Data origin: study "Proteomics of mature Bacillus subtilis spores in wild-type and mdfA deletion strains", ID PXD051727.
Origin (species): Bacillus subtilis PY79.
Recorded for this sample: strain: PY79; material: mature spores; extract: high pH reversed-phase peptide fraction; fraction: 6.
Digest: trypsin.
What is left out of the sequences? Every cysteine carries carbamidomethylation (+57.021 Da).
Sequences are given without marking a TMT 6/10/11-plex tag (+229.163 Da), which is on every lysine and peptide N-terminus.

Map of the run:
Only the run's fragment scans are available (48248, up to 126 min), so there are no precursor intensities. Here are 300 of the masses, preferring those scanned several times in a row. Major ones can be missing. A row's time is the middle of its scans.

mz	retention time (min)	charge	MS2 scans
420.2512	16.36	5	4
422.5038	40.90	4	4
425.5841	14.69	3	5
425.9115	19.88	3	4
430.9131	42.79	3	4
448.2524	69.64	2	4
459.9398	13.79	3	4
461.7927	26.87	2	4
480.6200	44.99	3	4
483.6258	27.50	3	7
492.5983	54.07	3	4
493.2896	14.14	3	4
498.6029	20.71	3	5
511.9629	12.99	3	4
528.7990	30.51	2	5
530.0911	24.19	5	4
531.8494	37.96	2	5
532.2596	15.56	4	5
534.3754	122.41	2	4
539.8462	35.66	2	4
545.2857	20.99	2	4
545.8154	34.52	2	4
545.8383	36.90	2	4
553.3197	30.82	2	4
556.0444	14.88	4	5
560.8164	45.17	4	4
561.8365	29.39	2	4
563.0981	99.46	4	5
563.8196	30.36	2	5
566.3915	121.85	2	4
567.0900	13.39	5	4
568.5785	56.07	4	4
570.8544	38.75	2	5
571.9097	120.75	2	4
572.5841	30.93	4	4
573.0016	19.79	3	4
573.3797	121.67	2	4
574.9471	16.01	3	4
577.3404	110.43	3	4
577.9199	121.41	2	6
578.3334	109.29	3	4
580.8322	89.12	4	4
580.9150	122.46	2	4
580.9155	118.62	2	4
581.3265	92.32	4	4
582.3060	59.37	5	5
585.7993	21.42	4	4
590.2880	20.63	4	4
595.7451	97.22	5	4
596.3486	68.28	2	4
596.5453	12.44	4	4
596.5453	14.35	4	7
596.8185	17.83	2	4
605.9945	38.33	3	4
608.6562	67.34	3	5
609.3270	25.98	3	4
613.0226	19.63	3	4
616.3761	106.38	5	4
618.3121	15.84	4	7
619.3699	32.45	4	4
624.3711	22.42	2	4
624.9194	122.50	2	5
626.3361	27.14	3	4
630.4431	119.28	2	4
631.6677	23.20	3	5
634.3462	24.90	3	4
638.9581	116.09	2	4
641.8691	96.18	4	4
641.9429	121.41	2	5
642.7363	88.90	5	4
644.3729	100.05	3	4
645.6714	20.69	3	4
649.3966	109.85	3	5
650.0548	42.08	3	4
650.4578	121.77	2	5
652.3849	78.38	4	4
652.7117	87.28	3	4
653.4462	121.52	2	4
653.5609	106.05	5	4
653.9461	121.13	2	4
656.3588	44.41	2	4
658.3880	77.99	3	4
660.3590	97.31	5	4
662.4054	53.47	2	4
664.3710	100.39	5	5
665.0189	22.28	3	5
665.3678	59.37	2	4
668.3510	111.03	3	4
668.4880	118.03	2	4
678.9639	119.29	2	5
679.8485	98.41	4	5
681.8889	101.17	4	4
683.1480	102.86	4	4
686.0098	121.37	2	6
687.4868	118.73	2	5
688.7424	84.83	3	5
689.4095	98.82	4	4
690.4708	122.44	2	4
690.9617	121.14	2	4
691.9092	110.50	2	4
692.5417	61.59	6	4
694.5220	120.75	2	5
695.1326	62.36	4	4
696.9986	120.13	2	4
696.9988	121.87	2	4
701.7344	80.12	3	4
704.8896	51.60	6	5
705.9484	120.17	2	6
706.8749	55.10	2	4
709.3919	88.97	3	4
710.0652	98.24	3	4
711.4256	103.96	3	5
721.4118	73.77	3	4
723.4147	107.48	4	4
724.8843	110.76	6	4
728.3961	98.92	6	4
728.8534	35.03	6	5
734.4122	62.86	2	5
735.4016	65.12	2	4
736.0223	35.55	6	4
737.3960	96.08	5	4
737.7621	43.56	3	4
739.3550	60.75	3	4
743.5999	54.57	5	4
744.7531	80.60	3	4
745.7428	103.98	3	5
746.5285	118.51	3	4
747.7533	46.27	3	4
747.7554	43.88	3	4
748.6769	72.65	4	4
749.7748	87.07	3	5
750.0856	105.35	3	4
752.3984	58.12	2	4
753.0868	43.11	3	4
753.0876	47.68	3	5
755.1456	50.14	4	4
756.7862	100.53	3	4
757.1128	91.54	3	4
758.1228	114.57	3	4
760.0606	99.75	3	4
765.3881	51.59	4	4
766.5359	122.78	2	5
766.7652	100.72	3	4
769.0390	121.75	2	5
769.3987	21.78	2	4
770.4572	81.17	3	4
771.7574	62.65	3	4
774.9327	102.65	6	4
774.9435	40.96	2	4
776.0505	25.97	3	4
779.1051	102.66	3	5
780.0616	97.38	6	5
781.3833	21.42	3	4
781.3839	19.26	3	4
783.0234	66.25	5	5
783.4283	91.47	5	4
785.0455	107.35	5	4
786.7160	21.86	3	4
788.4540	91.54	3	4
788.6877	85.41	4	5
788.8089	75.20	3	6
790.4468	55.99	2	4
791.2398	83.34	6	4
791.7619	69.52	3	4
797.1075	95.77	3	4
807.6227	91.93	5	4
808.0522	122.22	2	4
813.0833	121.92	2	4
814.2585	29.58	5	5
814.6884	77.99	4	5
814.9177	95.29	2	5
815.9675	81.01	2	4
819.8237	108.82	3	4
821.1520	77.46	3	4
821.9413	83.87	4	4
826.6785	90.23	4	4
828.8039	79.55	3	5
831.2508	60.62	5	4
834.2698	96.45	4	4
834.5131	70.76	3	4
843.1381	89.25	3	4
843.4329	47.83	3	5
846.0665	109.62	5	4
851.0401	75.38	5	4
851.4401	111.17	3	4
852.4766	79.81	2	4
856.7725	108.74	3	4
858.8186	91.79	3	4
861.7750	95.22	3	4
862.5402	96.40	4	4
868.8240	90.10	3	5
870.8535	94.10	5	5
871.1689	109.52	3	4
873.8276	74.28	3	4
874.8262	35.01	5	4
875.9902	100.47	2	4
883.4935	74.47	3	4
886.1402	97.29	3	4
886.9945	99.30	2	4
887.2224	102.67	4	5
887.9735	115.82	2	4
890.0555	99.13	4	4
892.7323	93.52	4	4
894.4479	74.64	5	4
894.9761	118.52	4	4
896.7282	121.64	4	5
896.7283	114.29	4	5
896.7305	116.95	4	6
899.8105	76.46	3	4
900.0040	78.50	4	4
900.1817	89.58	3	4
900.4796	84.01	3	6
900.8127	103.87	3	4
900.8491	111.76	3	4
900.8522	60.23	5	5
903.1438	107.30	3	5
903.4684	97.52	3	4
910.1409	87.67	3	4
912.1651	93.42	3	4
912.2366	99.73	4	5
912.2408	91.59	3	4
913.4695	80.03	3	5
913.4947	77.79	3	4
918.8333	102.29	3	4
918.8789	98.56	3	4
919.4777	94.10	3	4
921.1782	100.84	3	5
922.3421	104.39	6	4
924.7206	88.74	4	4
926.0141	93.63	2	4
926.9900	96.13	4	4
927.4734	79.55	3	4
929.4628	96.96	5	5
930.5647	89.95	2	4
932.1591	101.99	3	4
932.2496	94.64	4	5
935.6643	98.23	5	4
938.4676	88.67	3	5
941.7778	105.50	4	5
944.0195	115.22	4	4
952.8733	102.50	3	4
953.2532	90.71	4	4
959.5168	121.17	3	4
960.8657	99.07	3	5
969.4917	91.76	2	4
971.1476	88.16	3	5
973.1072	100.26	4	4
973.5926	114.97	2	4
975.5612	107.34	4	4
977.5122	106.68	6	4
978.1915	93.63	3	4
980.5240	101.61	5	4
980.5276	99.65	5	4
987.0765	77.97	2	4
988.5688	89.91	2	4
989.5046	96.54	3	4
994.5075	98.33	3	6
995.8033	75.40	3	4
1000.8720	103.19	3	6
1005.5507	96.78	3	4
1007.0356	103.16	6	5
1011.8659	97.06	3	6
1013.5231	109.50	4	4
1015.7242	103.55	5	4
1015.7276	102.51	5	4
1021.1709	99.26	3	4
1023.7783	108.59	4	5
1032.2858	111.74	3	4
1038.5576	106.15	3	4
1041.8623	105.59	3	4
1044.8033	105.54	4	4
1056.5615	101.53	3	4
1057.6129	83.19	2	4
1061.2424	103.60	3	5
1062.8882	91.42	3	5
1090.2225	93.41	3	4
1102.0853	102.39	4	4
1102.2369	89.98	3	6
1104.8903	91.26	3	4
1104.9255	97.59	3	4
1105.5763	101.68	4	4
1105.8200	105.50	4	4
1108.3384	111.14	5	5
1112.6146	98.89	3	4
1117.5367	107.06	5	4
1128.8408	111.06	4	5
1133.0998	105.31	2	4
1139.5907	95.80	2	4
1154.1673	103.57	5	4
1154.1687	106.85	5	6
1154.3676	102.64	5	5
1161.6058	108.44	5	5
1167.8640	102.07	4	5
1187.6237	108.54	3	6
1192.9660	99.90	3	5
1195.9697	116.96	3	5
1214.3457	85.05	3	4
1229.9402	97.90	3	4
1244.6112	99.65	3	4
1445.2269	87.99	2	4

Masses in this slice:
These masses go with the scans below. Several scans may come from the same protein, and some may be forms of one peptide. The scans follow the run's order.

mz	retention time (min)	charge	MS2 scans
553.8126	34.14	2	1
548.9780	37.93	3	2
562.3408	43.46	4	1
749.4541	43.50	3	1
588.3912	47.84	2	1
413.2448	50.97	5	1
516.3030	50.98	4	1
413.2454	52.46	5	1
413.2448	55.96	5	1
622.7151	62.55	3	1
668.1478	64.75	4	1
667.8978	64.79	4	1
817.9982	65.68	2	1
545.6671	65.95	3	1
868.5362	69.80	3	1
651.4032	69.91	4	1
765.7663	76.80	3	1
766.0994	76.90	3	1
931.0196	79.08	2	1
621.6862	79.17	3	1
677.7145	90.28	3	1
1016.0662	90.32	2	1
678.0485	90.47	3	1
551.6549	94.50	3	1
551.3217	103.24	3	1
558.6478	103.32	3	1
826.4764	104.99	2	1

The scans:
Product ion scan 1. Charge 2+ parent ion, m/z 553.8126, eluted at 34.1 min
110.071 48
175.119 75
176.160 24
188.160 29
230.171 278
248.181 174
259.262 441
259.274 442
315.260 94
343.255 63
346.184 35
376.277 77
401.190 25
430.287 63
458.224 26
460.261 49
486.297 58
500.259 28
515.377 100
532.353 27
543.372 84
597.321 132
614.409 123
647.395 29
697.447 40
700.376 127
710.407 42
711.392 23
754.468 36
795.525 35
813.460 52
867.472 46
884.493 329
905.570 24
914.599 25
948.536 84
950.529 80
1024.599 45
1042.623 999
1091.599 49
Peak annotations: 230.171 tag ion; 700.376 y7-64; 614.409 b4; 515.377 a3; 315.260 a1; 543.372 b3; 175.119 y1; 430.287 b2; 343.255 b1; 697.447 b5-64; 754.468 b6-64; 346.184 y3; 500.259 y5-64
ID: ISIAM(ox)GNR
Reliability: fairly confident, 90%
Source protein: Uncharacterized protein YdfG (ydfG, P96684)

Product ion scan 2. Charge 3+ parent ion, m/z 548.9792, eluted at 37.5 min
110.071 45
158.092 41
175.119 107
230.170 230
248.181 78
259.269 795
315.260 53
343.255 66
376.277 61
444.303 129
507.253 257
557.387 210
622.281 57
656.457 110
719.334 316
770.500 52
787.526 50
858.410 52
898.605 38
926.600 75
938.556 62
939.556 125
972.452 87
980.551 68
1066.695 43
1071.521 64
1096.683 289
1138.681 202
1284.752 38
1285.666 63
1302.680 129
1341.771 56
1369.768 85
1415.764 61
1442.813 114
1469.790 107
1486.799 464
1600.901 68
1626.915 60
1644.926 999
Peak annotations: 1644.926 precursor; 719.334 y7; 507.253 y5; 230.170 tag ion; 557.387 b3; 1138.681 b8; 444.303 b2; 1302.680 y12; 656.457 b4; 175.119 y1; 972.452 y9-17; 1369.768 b11; 926.600 b6; 343.255 b1; 1071.521 y10-17; 622.281 y6; 1341.771 a11; 315.260 a1; 770.500 b5; 858.410 y8-17; 158.092 y1-17; 898.605 a6
ID: ITLVNRPDSSGTR
Reliability: confident, 99%
Source protein: Phosphate-binding protein PstS (pstS, P46338)

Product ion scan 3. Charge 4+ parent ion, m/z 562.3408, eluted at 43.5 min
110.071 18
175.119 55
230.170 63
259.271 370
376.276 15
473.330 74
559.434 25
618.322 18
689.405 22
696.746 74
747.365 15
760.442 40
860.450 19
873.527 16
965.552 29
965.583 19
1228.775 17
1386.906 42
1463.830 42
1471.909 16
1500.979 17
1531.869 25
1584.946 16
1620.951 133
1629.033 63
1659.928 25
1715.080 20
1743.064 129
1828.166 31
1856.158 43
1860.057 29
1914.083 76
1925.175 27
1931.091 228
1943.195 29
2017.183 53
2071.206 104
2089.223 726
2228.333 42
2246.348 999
Peak annotations: 2246.348 precursor; 1743.064 b10; 230.170 tag ion; 1629.033 b9; 175.119 y1; 1856.158 b11; 1386.906 b7; 1828.166 a11; 1943.195 b12; 1925.175 b12-18; 1531.869 y12; 559.434 a1; 1659.928 y13; 1715.080 a10; 860.450 y7; 618.322 y5; 747.365 y6
ID: KQGGSLKLENLSER
Reliability: fairly confident, 90%
Source protein: Anti-sigma-B factor antagonist (rsbV, P17903)

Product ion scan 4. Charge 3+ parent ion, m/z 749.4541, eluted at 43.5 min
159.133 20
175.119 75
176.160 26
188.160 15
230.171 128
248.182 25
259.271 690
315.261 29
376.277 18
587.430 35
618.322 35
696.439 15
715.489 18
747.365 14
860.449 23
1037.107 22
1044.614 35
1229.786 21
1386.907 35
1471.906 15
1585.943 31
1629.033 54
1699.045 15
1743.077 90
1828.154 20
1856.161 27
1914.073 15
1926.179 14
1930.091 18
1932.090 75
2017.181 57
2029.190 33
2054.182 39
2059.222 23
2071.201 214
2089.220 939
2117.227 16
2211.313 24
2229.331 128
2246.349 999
Same neutral mass as scan 3, at another charge and at about the same time. Recurring here: that scan's b7, b9, b10, b11, y1, y5, y6 and y7.
Peak annotations: 2246.349 precursor; 230.171 tag ion; 1743.077 b10; 175.119 y1; 1629.033 b9; 587.430 b1; 1386.907 b7; 618.322 y5; 1856.161 b11; 860.449 y7; 715.489 b2; 747.365 y6; 1926.179 b12-17
ID: KQGGSLKLENLSER
Reliability: fairly confident, 90%
Source protein: Anti-sigma-B factor antagonist (rsbV, P17903)

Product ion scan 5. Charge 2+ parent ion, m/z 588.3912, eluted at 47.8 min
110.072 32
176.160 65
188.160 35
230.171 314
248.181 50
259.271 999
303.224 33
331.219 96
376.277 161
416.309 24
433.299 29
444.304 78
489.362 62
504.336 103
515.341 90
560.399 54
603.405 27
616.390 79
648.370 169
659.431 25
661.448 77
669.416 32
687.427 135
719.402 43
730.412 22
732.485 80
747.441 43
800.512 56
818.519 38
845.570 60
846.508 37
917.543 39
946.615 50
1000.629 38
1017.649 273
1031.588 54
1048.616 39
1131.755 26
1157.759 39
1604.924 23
Peak annotations: 230.171 tag ion; 376.277 y1; 687.427 b5; 331.219 b1; 515.341 b3; 732.485 y5; 616.390 b4; 444.304 b2; 661.448 y4; 489.362 y2; 845.570 y6; 800.512 b6; 560.399 y3; 303.224 a1; 669.416 b5-18; 659.431 a5; 416.309 a2
ID: TLATAIK
Reliability: confident, 99%
Source protein: Heptaprenyl diphosphate synthase component 1 (hepS, P31112)

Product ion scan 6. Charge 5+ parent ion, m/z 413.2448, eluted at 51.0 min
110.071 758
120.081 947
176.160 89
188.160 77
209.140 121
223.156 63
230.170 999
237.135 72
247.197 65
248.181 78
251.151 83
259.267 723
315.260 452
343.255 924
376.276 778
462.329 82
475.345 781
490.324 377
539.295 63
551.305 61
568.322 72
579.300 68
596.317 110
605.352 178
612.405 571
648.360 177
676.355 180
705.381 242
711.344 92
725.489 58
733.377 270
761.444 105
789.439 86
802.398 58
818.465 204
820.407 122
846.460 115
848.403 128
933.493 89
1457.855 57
Peak annotations: 230.170 tag ion; 120.081 imm F; 343.255 b1; 475.345 y2; 376.276 y1; 110.071 imm H; 612.405 y3; 315.260 a1; 490.324 b2; 676.355 internal-PVRGEH; 605.352 b3; 209.140 internal-HV-28; 251.151 internal-HL; 462.329 a2; 237.135 internal-HV; 223.156 internal-HL-28; 539.295 internal-PVRGE; 725.489 y4; 1457.855 y11
ID: LFN(deam)GPVRGEHLHVK
Reliability: tentative, 50%
Other possibilities: LFN(deam)GPVRGEHIHVK, tentative, 50%
Source protein: Uncharacterized protein YvlB (yvlB, O34628)

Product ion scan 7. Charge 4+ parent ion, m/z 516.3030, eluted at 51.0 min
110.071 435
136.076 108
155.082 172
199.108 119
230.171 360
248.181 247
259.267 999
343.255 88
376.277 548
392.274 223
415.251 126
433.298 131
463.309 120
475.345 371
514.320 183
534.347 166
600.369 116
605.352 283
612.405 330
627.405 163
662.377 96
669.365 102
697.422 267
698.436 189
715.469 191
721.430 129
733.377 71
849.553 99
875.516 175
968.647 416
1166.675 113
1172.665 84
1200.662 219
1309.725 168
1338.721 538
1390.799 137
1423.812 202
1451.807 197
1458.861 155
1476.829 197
Peak annotations: 376.277 y1; 110.071 imm H; 475.345 y2; 230.171 tag ion; 612.405 y3; 605.352 b3; 1200.662 b9; 669.365 b10^2+; 662.377 b4; 343.255 b1; 1172.665 a9
ID: LFN(deam)GPVRGEHLHVK
Reliability: tentative, 50%
Other possibilities: LFN(deam)GPVRGEHIHVK, tentative, 50%
Source protein: Uncharacterized protein YvlB (yvlB, O34628)

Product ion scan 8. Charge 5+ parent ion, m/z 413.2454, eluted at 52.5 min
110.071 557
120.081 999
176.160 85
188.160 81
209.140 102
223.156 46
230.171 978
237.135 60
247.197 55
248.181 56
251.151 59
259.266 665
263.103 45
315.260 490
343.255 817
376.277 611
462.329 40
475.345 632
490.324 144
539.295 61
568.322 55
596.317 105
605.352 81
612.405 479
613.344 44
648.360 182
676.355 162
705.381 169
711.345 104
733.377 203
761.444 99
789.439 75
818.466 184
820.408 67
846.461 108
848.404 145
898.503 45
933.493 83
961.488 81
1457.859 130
Peak annotations: 120.081 imm F; 230.171 tag ion; 343.255 b1; 475.345 y2; 376.277 y1; 110.071 imm H; 315.260 a1; 612.405 y3; 676.355 internal-PVRGEH; 490.324 b2; 1457.859 y11; 209.140 internal-HV-28; 605.352 b3; 539.295 internal-PVRGE; 237.135 internal-HV; 251.151 internal-HL; 223.156 internal-HL-28; 263.103 internal-FN(deam); 462.329 a2
ID: LFN(deam)GPVRGEHLHVK
Reliability: leaning, 65%
Source protein: Uncharacterized protein YvlB (yvlB, O34628), if the peptide is right

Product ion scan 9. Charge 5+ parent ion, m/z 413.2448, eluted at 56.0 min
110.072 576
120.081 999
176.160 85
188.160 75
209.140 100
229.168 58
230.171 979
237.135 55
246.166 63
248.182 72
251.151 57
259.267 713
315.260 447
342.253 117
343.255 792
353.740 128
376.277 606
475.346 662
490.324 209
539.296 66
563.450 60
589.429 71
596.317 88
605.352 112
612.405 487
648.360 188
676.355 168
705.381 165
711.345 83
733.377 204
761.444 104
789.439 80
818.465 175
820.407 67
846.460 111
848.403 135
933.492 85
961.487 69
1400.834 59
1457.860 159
Peak annotations: 120.081 imm F; 230.171 tag ion; 343.255 b1; 475.346 y2; 376.277 y1; 110.072 imm H; 612.405 y3; 315.260 a1; 490.324 b2; 676.355 internal-PVRGEH; 1457.860 y11; 605.352 b3; 209.140 internal-HV-28; 539.296 internal-PVRGE; 1400.834 y10; 251.151 internal-HL; 237.135 internal-HV
ID: LFN(deam)GPVRGEHLHVK
Reliability: fairly confident, 90%
Source protein: Uncharacterized protein YvlB (yvlB, O34628)

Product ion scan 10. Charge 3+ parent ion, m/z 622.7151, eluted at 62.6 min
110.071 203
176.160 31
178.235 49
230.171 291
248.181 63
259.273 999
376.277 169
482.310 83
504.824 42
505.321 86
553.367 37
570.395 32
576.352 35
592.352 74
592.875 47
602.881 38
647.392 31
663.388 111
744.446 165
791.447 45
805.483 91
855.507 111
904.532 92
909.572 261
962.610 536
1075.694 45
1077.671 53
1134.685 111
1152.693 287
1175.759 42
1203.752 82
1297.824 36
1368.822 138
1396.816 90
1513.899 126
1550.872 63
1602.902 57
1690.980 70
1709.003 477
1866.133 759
Peak annotations: 1866.133 precursor; 962.610 b4; 230.171 tag ion; 376.277 y1; 663.388 y4; 904.532 y6; 505.321 y2; 1203.752 b6; 592.352 y3; 791.447 y5; 1075.694 b5; 1175.759 a6
ID: FKLDLQASEK
Reliability: confident, 99%
Source protein: Tryptophan synthase alpha chain (trpA, A3F3G4)

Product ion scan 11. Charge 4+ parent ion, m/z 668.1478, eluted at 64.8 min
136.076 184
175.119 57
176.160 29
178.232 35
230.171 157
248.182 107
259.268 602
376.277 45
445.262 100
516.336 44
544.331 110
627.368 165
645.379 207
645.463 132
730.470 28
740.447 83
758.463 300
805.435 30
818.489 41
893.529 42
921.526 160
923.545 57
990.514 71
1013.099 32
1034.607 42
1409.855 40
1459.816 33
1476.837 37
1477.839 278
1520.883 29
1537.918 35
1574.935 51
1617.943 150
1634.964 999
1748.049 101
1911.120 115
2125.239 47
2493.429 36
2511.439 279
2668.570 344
Peak annotations: 1634.964 y9; 2668.570 precursor; 758.463 b5; 645.379 b4; 136.076 imm Y; 627.368 b4-18; 921.526 b6; 230.171 tag ion; 1617.943 y9-17; 645.463 y3; 1911.120 y11; 544.331 b3; 1748.049 y10; 445.262 b2; 740.447 b5-18; 990.514 internal-PQKEYD; 175.119 y1; 923.545 y5; 2125.239 y13; 516.336 a3; 1034.607 b7; 893.529 a6; 1409.855 y7; 1537.918 y8; 1520.883 y8-17; 730.470 a5
ID: TNVTLYIPQKEYDKIR with an M+1 precursor
Reliability: confident, 99%
Source protein: Uncharacterized protein YvlB (yvlB, O34628)

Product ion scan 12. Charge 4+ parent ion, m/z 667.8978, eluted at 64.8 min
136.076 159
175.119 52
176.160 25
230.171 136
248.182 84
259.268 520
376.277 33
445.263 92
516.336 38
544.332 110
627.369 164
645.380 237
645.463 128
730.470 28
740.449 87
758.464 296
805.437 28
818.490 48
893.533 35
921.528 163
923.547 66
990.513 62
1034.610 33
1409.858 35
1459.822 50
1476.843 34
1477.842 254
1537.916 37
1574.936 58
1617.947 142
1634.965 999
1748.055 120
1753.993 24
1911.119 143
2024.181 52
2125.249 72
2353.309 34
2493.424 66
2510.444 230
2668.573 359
Peak annotations: 1634.965 y9; 2668.573 precursor; 758.464 b5; 645.380 b4; 627.369 b4-18; 921.528 b6; 136.076 imm Y; 1911.119 y11; 1617.947 y9-17; 230.171 tag ion; 645.463 y3; 1748.055 y10; 544.332 b3; 445.263 b2; 740.449 b5-18; 2125.249 y13; 923.547 y5; 990.513 internal-PQKEYD; 175.119 y1; 516.336 a3; 1537.916 y8; 893.533 a6; 1409.858 y7; 1034.610 b7; 730.470 a5
ID: TNVTLYIPQKEYDKIR
Reliability: confident, 99%
Source protein: Uncharacterized protein YvlB (yvlB, O34628)

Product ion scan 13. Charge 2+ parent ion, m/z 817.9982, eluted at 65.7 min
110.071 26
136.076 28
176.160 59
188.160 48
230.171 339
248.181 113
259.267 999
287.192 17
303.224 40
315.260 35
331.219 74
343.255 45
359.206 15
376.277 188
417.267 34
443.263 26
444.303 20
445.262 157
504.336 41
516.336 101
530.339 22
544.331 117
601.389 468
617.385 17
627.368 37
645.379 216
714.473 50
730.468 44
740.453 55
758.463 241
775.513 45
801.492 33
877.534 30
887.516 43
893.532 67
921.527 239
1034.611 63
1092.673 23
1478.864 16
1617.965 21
Relative to scan 12, this peptide measures about 1033.58 Da lighter. Recurring here: that scan's b2, b3, b4, b5, b6 and b7. Shifted by that mass: scan 12's y7 to 376.277 (y1 here), y8 to 504.336 (y2 here), y9 to 601.389 (y3 here), y10 to 714.473 (y4 here), y11 to 877.534 (y5 here).
Peak annotations: 601.389 y3; 230.171 tag ion; 758.463 b5; 921.527 b6; 645.379 b4; 376.277 y1; 445.262 b2; 544.331 b3; 516.336 a3; 331.219 b1; 893.532 a6; 1034.611 b7; 740.453 b5-18; 714.473 y4; 730.468 a5; 504.336 y2; 303.224 a1; 627.368 b4-18; 417.267 a2; 877.534 y5; 136.076 imm Y; 617.385 a4
ID: TNVTLYIPQK
Reliability: confident, 99%
Source protein: Uncharacterized protein YvlB (yvlB, O34628)

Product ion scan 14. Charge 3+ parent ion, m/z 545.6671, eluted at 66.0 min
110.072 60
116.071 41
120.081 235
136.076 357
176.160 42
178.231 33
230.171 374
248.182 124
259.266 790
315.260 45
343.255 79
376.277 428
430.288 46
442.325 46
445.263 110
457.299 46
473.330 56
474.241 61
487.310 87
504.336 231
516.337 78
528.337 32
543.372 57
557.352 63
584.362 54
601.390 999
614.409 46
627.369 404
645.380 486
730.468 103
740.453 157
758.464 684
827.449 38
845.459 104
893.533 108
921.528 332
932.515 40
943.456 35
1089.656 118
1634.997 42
Same neutral mass as scan 13, at another charge and at about the same time. The peaks in common include scan 13's b2, b4, b5, b6, y1, y2 and y3.
Peak annotations: 601.390 y3; 758.464 b5; 645.380 b4; 376.277 y1; 627.369 b4-18; 230.171 tag ion; 136.076 imm Y; 921.528 b6; 504.336 y2; 740.453 b5-18; 445.263 b2; 893.533 a6; 730.468 a5; 487.310 y2-17; 516.337 a3; 584.362 y3-17; 1634.997 precursor
ID: TNVTLYIPQK
Reliability: confident, 99%
Source protein: Uncharacterized protein YvlB (yvlB, O34628)

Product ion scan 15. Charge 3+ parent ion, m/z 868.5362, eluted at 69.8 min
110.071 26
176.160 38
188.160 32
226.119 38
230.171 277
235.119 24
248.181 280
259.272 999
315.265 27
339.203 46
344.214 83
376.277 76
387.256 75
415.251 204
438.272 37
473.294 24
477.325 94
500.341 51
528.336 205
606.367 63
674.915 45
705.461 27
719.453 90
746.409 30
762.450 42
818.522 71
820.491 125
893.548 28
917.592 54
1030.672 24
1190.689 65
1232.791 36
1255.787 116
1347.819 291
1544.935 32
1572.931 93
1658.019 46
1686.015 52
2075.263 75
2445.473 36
Peak annotations: 1347.819 b8; 230.171 tag ion; 528.336 b3; 415.251 b2; 820.491 internal-PHLKD; 1255.787 y9; 477.325 y2; 1572.931 b10; 719.453 y4; 344.214 b1; 376.277 y1; 387.256 a2; 2075.263 y14; 818.522 y5; 606.367 y3; 917.592 y6; 1686.015 b11; 500.341 a3; 339.203 internal-PQI; 1658.019 a11; 762.450 b5; 226.119 internal-PQ; 438.272 b6^2+; 1232.791 b7; 1544.935 a10; 705.461 internal-PHLK; 110.071 imm H; 235.119 internal-PH; 473.294 internal-KD; 1030.672 y7
ID: NALPHLKDPQIVVIETK with an M+1 precursor
Reliability: confident, 99%
Source protein: Inositol 2-dehydrogenase/D-chiro-inositol 3-dehydrogenase (iolG, P26935)

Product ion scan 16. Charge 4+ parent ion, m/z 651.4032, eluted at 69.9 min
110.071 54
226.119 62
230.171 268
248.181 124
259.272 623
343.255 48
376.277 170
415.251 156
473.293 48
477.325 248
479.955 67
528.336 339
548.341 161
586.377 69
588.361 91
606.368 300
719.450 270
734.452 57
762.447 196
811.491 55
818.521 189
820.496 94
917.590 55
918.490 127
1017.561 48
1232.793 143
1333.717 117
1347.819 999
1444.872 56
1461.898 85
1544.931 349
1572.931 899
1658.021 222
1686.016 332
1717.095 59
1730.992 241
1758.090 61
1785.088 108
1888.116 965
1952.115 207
Peak annotations: 1347.819 b8; 1572.931 b10; 1544.931 a10; 528.336 b3; 1686.016 b11; 606.368 y3; 719.450 y4; 230.171 tag ion; 477.325 y2; 1658.021 a11; 762.447 b5; 818.521 y5; 376.277 y1; 415.251 b2; 1232.793 b7; 1785.088 b12; 820.496 internal-PHLKD; 588.361 y3-18; 586.377 internal-LKD; 226.119 internal-PQ; 734.452 a5; 1444.872 b9; 917.590 y6; 110.071 imm H; 473.293 internal-KD
ID: NALPHLKDPQIVVIETK
Reliability: confident, 99%
Source protein: Inositol 2-dehydrogenase/D-chiro-inositol 3-dehydrogenase (iolG, P26935)

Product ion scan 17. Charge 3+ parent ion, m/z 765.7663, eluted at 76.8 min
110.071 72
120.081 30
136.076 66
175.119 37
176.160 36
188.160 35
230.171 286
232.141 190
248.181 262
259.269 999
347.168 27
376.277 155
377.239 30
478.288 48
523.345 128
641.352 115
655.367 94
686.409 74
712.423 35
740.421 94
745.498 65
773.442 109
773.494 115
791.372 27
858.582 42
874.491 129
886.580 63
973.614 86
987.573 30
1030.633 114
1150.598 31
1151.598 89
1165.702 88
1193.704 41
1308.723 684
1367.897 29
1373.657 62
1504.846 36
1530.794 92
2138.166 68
Peak annotations: 1308.723 b8; 230.171 tag ion; 376.277 y1; 874.491 y5; 523.345 y2; 773.494 b3; 1030.633 b6; 773.442 y4; 1165.702 a7; 973.614 b5; 686.409 y3; 136.076 imm Y; 745.498 a3; 886.580 b4; 858.582 a4; 1193.704 b7; 1504.846 b10-18; 120.081 imm F; 987.573 y6
ID: KGELSGYDITSYFK
Reliability: confident, 99%
Source protein: Negative transcriptional regulator PadR (padR, P94443)

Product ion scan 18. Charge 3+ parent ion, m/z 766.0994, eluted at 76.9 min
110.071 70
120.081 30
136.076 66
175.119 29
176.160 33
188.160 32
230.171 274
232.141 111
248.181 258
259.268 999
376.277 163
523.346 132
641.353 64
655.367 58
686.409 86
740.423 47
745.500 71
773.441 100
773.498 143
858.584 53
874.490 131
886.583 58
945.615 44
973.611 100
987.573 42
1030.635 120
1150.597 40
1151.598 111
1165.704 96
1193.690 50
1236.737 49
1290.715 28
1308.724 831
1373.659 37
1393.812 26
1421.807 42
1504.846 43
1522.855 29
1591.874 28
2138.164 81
Peak annotations: 1308.724 b8; 230.171 tag ion; 376.277 y1; 773.498 b3; 523.346 y2; 874.490 y5; 1030.635 b6; 773.441 y4; 973.611 b5; 1165.704 a7; 686.409 y3; 745.500 a3; 136.076 imm Y; 886.583 b4; 858.584 a4; 1193.690 b7; 945.615 a5; 1504.846 b10-18; 987.573 y6; 1421.807 b9; 120.081 imm F; 1522.855 b10; 1591.874 b11-18; 1290.715 b8-18; 1393.812 a9
ID: KGELSGYDITSYFK with an M+1 precursor
Reliability: confident, 99%
Source protein: Negative transcriptional regulator PadR (padR, P94443)

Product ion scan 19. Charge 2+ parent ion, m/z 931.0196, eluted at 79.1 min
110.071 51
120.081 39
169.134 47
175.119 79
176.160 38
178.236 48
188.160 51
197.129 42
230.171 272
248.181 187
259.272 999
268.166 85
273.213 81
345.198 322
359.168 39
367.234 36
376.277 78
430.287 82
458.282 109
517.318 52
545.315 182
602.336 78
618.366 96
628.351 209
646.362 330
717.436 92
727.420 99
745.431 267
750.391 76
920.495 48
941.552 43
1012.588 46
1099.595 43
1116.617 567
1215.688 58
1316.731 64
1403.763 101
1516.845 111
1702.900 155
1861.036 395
Peak annotations: 1116.617 y11; 1861.036 precursor; 646.362 b4; 345.198 b1; 230.171 tag ion; 745.431 b5; 628.351 b4-18; 545.315 b3; 1516.845 y15; 458.282 b2; 1403.763 y14; 727.420 b5-18; 618.366 a4; 717.436 a5; 268.166 internal-PVA; 430.287 a2; 175.119 y1; 750.391 y7; 1316.731 y13; 1215.688 y12; 517.318 a3; 920.495 y9; 169.134 internal-VP-28; 1012.588 b8; 1099.595 y11-17; 941.552 b7; 197.129 internal-VP; 120.081 imm F; 359.168 y3-17; 367.234 internal-VPVA
ID: DLSTVPVAVGFGISNR
Reliability: confident, 99%
Source protein: Tryptophan synthase alpha chain (trpA, A3F3G4)

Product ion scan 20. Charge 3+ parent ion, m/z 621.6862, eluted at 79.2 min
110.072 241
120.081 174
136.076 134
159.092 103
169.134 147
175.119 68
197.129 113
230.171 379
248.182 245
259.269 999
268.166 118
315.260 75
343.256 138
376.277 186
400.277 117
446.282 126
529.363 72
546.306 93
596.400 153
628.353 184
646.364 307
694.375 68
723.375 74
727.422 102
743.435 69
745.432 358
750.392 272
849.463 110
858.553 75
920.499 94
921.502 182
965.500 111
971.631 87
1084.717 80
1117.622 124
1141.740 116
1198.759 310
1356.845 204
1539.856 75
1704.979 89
Peak annotations: 230.171 tag ion; 745.432 b5; 646.364 b4; 750.392 y7; 628.353 b4-18; 921.502 y9 iso1; 120.081 imm F; 268.166 internal-PVA; 849.463 y8; 727.422 b5-18; 920.499 y9; 546.306 y5; 175.119 y1
ID: DLSTVPVAVGFGISNR with an M+2 precursor
Reliability: fairly confident, 90%
Source protein: Tryptophan synthase alpha chain (trpA, A3F3G4)

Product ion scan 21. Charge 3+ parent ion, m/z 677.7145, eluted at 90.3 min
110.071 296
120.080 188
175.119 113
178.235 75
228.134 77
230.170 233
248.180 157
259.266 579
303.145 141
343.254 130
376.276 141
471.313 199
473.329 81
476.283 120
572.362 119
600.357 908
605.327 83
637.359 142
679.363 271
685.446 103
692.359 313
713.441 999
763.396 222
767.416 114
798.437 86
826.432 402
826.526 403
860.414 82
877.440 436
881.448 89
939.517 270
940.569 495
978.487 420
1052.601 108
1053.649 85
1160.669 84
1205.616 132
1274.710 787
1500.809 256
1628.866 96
Peak annotations: 713.441 b4; 600.357 b3; 940.569 b6; 877.440 y8; 978.487 y9; 826.526 b5; 692.359 y6; 230.170 tag ion; 763.396 y7; 471.313 b2; 1205.616 y11; 343.254 b1; 476.283 y4; 572.362 a3; 175.119 y1; 685.446 a4; 1053.649 b7; 605.327 y5; 860.414 y8-17; 228.134 internal-IN
ID: IQELINLTNASESTIR
Reliability: confident, 99%
Source protein: Uncharacterized HTH-type transcriptional regulator FruR (fruR, O31713)

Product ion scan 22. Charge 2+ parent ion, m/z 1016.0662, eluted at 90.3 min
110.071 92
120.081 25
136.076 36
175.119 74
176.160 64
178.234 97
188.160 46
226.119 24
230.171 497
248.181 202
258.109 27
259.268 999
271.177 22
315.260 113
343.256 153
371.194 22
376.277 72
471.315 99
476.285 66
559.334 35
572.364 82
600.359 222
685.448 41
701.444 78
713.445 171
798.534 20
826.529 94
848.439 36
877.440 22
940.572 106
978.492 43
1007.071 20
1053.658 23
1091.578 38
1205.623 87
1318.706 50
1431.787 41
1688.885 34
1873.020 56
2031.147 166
The same neutral mass as scan 21, at another charge and at about the same time. Shared peaks include that scan's b5, b6, b7, y1, y4, y8, y9 and y11.
Peak annotations: 230.171 tag ion; 600.359 b3; 713.445 b4; 2031.147 precursor; 343.256 b1; 315.260 a1; 940.572 b6; 471.315 b2; 826.529 b5; 1205.623 y11; 572.364 a3; 175.119 y1; 476.285 y4; 1318.706 y12; 978.492 y9; 685.448 a4; 1431.787 y13; 1091.578 y10; 1688.885 y15; 1053.658 b7; 371.194 internal-QEL; 877.440 y8; 271.177 y2-17; 798.534 a5; 1007.071 precursor-18^2+
ID: IQELINLTNASESTIR
Reliability: confident, 99%
Source protein: Uncharacterized HTH-type transcriptional regulator FruR (fruR, O31713)

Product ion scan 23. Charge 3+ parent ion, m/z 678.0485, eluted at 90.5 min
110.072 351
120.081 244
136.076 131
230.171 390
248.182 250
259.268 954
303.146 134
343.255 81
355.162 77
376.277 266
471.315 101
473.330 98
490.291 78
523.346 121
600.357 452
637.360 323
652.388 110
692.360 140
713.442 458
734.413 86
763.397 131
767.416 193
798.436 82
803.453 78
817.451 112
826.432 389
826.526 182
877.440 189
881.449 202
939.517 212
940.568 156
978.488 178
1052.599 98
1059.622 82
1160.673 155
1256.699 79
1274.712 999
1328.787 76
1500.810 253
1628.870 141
Peak annotations: 713.442 b4; 600.357 b3; 230.171 tag ion; 877.440 y8; 826.526 b5; 978.488 y9; 940.568 b6; 692.360 y6; 763.397 y7; 471.315 b2; 343.255 b1
ID: IQELINLTNASESTIR with an M+1 precursor
Reliability: confident, 99%
Source protein: Uncharacterized HTH-type transcriptional regulator FruR (fruR, O31713)

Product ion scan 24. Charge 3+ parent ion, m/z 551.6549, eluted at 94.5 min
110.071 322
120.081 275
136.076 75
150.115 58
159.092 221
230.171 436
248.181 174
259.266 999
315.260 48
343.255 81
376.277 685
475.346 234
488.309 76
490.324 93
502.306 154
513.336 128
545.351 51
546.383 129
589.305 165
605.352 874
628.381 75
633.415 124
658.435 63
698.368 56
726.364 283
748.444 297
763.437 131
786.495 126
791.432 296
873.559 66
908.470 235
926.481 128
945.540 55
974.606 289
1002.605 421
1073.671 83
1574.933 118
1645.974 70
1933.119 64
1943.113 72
Peak annotations: 605.352 b3; 376.277 y1; 230.171 tag ion; 748.444 y5; 791.432 b4; 120.081 imm F; 475.346 y2; 159.092 imm W; 763.437 a4; 546.383 y3; 633.415 y4; 490.324 b2; 343.255 b1; 315.260 a1
ID: LFDWIDSAVK with an M+1 precursor
Reliability: confident, 99%
Source protein: Uncharacterized protein YvlB (yvlB, O34628)

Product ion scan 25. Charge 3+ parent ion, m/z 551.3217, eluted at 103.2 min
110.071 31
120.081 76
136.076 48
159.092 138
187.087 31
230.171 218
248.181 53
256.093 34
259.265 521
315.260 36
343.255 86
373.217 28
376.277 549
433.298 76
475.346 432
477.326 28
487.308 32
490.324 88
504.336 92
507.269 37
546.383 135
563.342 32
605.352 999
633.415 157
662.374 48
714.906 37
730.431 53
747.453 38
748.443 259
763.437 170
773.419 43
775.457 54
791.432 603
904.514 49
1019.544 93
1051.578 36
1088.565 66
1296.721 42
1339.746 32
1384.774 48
Peak annotations: 605.352 b3; 791.432 b4; 376.277 y1; 475.346 y2; 748.443 y5; 230.171 tag ion; 763.437 a4; 633.415 y4; 159.092 imm W; 546.383 y3; 1019.544 b6; 490.324 b2; 343.255 b1; 120.081 imm F; 1088.565 b7-18; 730.431 y5-18; 904.514 b5; 773.419 b4-18; 315.260 a1
ID: LFDWIDSAVK
Reliability: confident, 99%
Source protein: Uncharacterized protein YvlB (yvlB, O34628)

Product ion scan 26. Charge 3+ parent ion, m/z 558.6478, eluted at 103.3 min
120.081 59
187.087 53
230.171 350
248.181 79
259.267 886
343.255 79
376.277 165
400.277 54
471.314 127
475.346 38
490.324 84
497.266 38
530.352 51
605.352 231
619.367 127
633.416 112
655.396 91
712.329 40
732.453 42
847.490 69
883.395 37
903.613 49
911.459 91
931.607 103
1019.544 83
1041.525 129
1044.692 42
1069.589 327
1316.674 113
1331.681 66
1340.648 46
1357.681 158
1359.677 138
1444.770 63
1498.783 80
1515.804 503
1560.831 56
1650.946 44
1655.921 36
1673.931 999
Relative to scan 25, this peptide measures about 21.98 Da heavier. The peaks in common include scan 25's b1, b2, b3, y1, y2 and y4. Moved by the same mass: that scan's b6 to 1041.525.
Peak annotations: 1673.931 precursor; 230.171 tag ion; 1069.589 y7; 605.352 b3; 376.277 y1; 1041.525 b6; 633.416 y4; 490.324 b2; 343.255 b1; 1331.681 y9; 120.081 imm F; 475.346 y2
ID: LFDWIDSAVK with a sodium ion in place of a proton (+21.982 Da) (unlocalised)
Reliability: fairly confident, 90%
Source protein: Uncharacterized protein YvlB (yvlB, O34628)

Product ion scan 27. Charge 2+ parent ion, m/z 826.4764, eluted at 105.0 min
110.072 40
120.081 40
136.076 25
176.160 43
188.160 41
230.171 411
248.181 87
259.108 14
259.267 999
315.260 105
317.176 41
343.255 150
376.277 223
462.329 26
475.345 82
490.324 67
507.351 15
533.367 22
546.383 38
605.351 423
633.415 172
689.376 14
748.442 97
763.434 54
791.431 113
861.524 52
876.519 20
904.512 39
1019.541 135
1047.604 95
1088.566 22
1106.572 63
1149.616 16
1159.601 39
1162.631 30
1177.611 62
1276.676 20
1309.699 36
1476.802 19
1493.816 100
Same neutral mass as scan 25, at another charge, but 2 min later. The peaks in common include scan 25's b4, b5, b6, y1, y2, y3, y4 and y5.
Peak annotations: 605.351 b3; 230.171 tag ion; 376.277 y1; 633.415 y4; 343.255 b1; 1019.541 b6; 791.431 b4; 315.260 a1; 748.442 y5; 1047.604 y7; 475.345 y2; 490.324 b2; 1106.572 b7; 1177.611 b8; 763.434 a4; 861.524 y6; 120.081 imm F; 904.512 b5; 1159.601 b8-18; 546.383 y3; 1309.699 y9; 1162.631 y8; 462.329 a2; 1088.566 b7-18; 876.519 a5; 1276.676 b9; 1149.616 a8
ID: LFDWIDSAVK
Reliability: confident, 99%
Source protein: Uncharacterized protein YvlB (yvlB, O34628)

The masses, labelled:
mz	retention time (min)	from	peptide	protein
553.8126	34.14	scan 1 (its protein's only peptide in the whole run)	ISIAM(ox)GNR	ydfG (rests on one peptide)
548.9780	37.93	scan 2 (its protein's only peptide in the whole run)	ITLVNRPDSSGTR	pstS (rests on one peptide)
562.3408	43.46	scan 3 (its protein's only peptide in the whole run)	KQGGSLKLENLSER	rsbV (rests on one peptide)
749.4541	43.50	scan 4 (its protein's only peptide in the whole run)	KQGGSLKLENLSER	rsbV (rests on one peptide)
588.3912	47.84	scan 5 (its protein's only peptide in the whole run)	TLATAIK	hepS (rests on one peptide)
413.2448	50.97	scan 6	LFN(deam)GPVRGEHLHVK (I or L uncertain)	yvlB
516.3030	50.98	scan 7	LFN(deam)GPVRGEHLHVK (I or L uncertain)	yvlB
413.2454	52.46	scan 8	LFN(deam)GPVRGEHLHVK (uncertain)	yvlB, if the peptide is right
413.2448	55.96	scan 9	LFN(deam)GPVRGEHLHVK	yvlB
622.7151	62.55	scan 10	FKLDLQASEK	trpA
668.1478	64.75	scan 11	TNVTLYIPQKEYDKIR with an M+1 precursor	yvlB
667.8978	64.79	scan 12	TNVTLYIPQKEYDKIR	yvlB
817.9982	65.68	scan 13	TNVTLYIPQK	yvlB
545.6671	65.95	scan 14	TNVTLYIPQK	yvlB
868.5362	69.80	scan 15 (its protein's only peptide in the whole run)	NALPHLKDPQIVVIETK with an M+1 precursor	iolG (rests on one peptide)
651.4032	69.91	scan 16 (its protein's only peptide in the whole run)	NALPHLKDPQIVVIETK	iolG (rests on one peptide)
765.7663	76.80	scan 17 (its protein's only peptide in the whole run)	KGELSGYDITSYFK	padR (rests on one peptide)
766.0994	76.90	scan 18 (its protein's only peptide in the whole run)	KGELSGYDITSYFK with an M+1 precursor	padR (rests on one peptide)
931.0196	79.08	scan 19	DLSTVPVAVGFGISNR	trpA
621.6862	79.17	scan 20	DLSTVPVAVGFGISNR with an M+2 precursor	trpA
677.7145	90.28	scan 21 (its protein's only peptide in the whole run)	IQELINLTNASESTIR	fruR (rests on one peptide)
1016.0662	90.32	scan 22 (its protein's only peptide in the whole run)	IQELINLTNASESTIR	fruR (rests on one peptide)
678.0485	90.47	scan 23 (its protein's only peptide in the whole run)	IQELINLTNASESTIR with an M+1 precursor	fruR (rests on one peptide)
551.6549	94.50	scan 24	LFDWIDSAVK with an M+1 precursor	yvlB
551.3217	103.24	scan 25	LFDWIDSAVK	yvlB
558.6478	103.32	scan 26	LFDWIDSAVK plus a sodium ion in place of a proton (+21.982 Da), site not determined	yvlB
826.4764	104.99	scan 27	LFDWIDSAVK	yvlB

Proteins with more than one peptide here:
- Scans 6, 7, 9, 11, 12, 13, 14, 24, 25, 26 and 27: 4 peptides of Uncharacterized protein YvlB (yvlB, O34628). These scans cover residues 70-79, 174-189 and 192-205 of its 365 residues. Scan 8 may belong here too.
- Scans 10, 19 and 20: 2 peptides of Tryptophan synthase alpha chain (trpA, A3F3G4). These scans cover residues 2-11 and 195-210 of its 267 residues.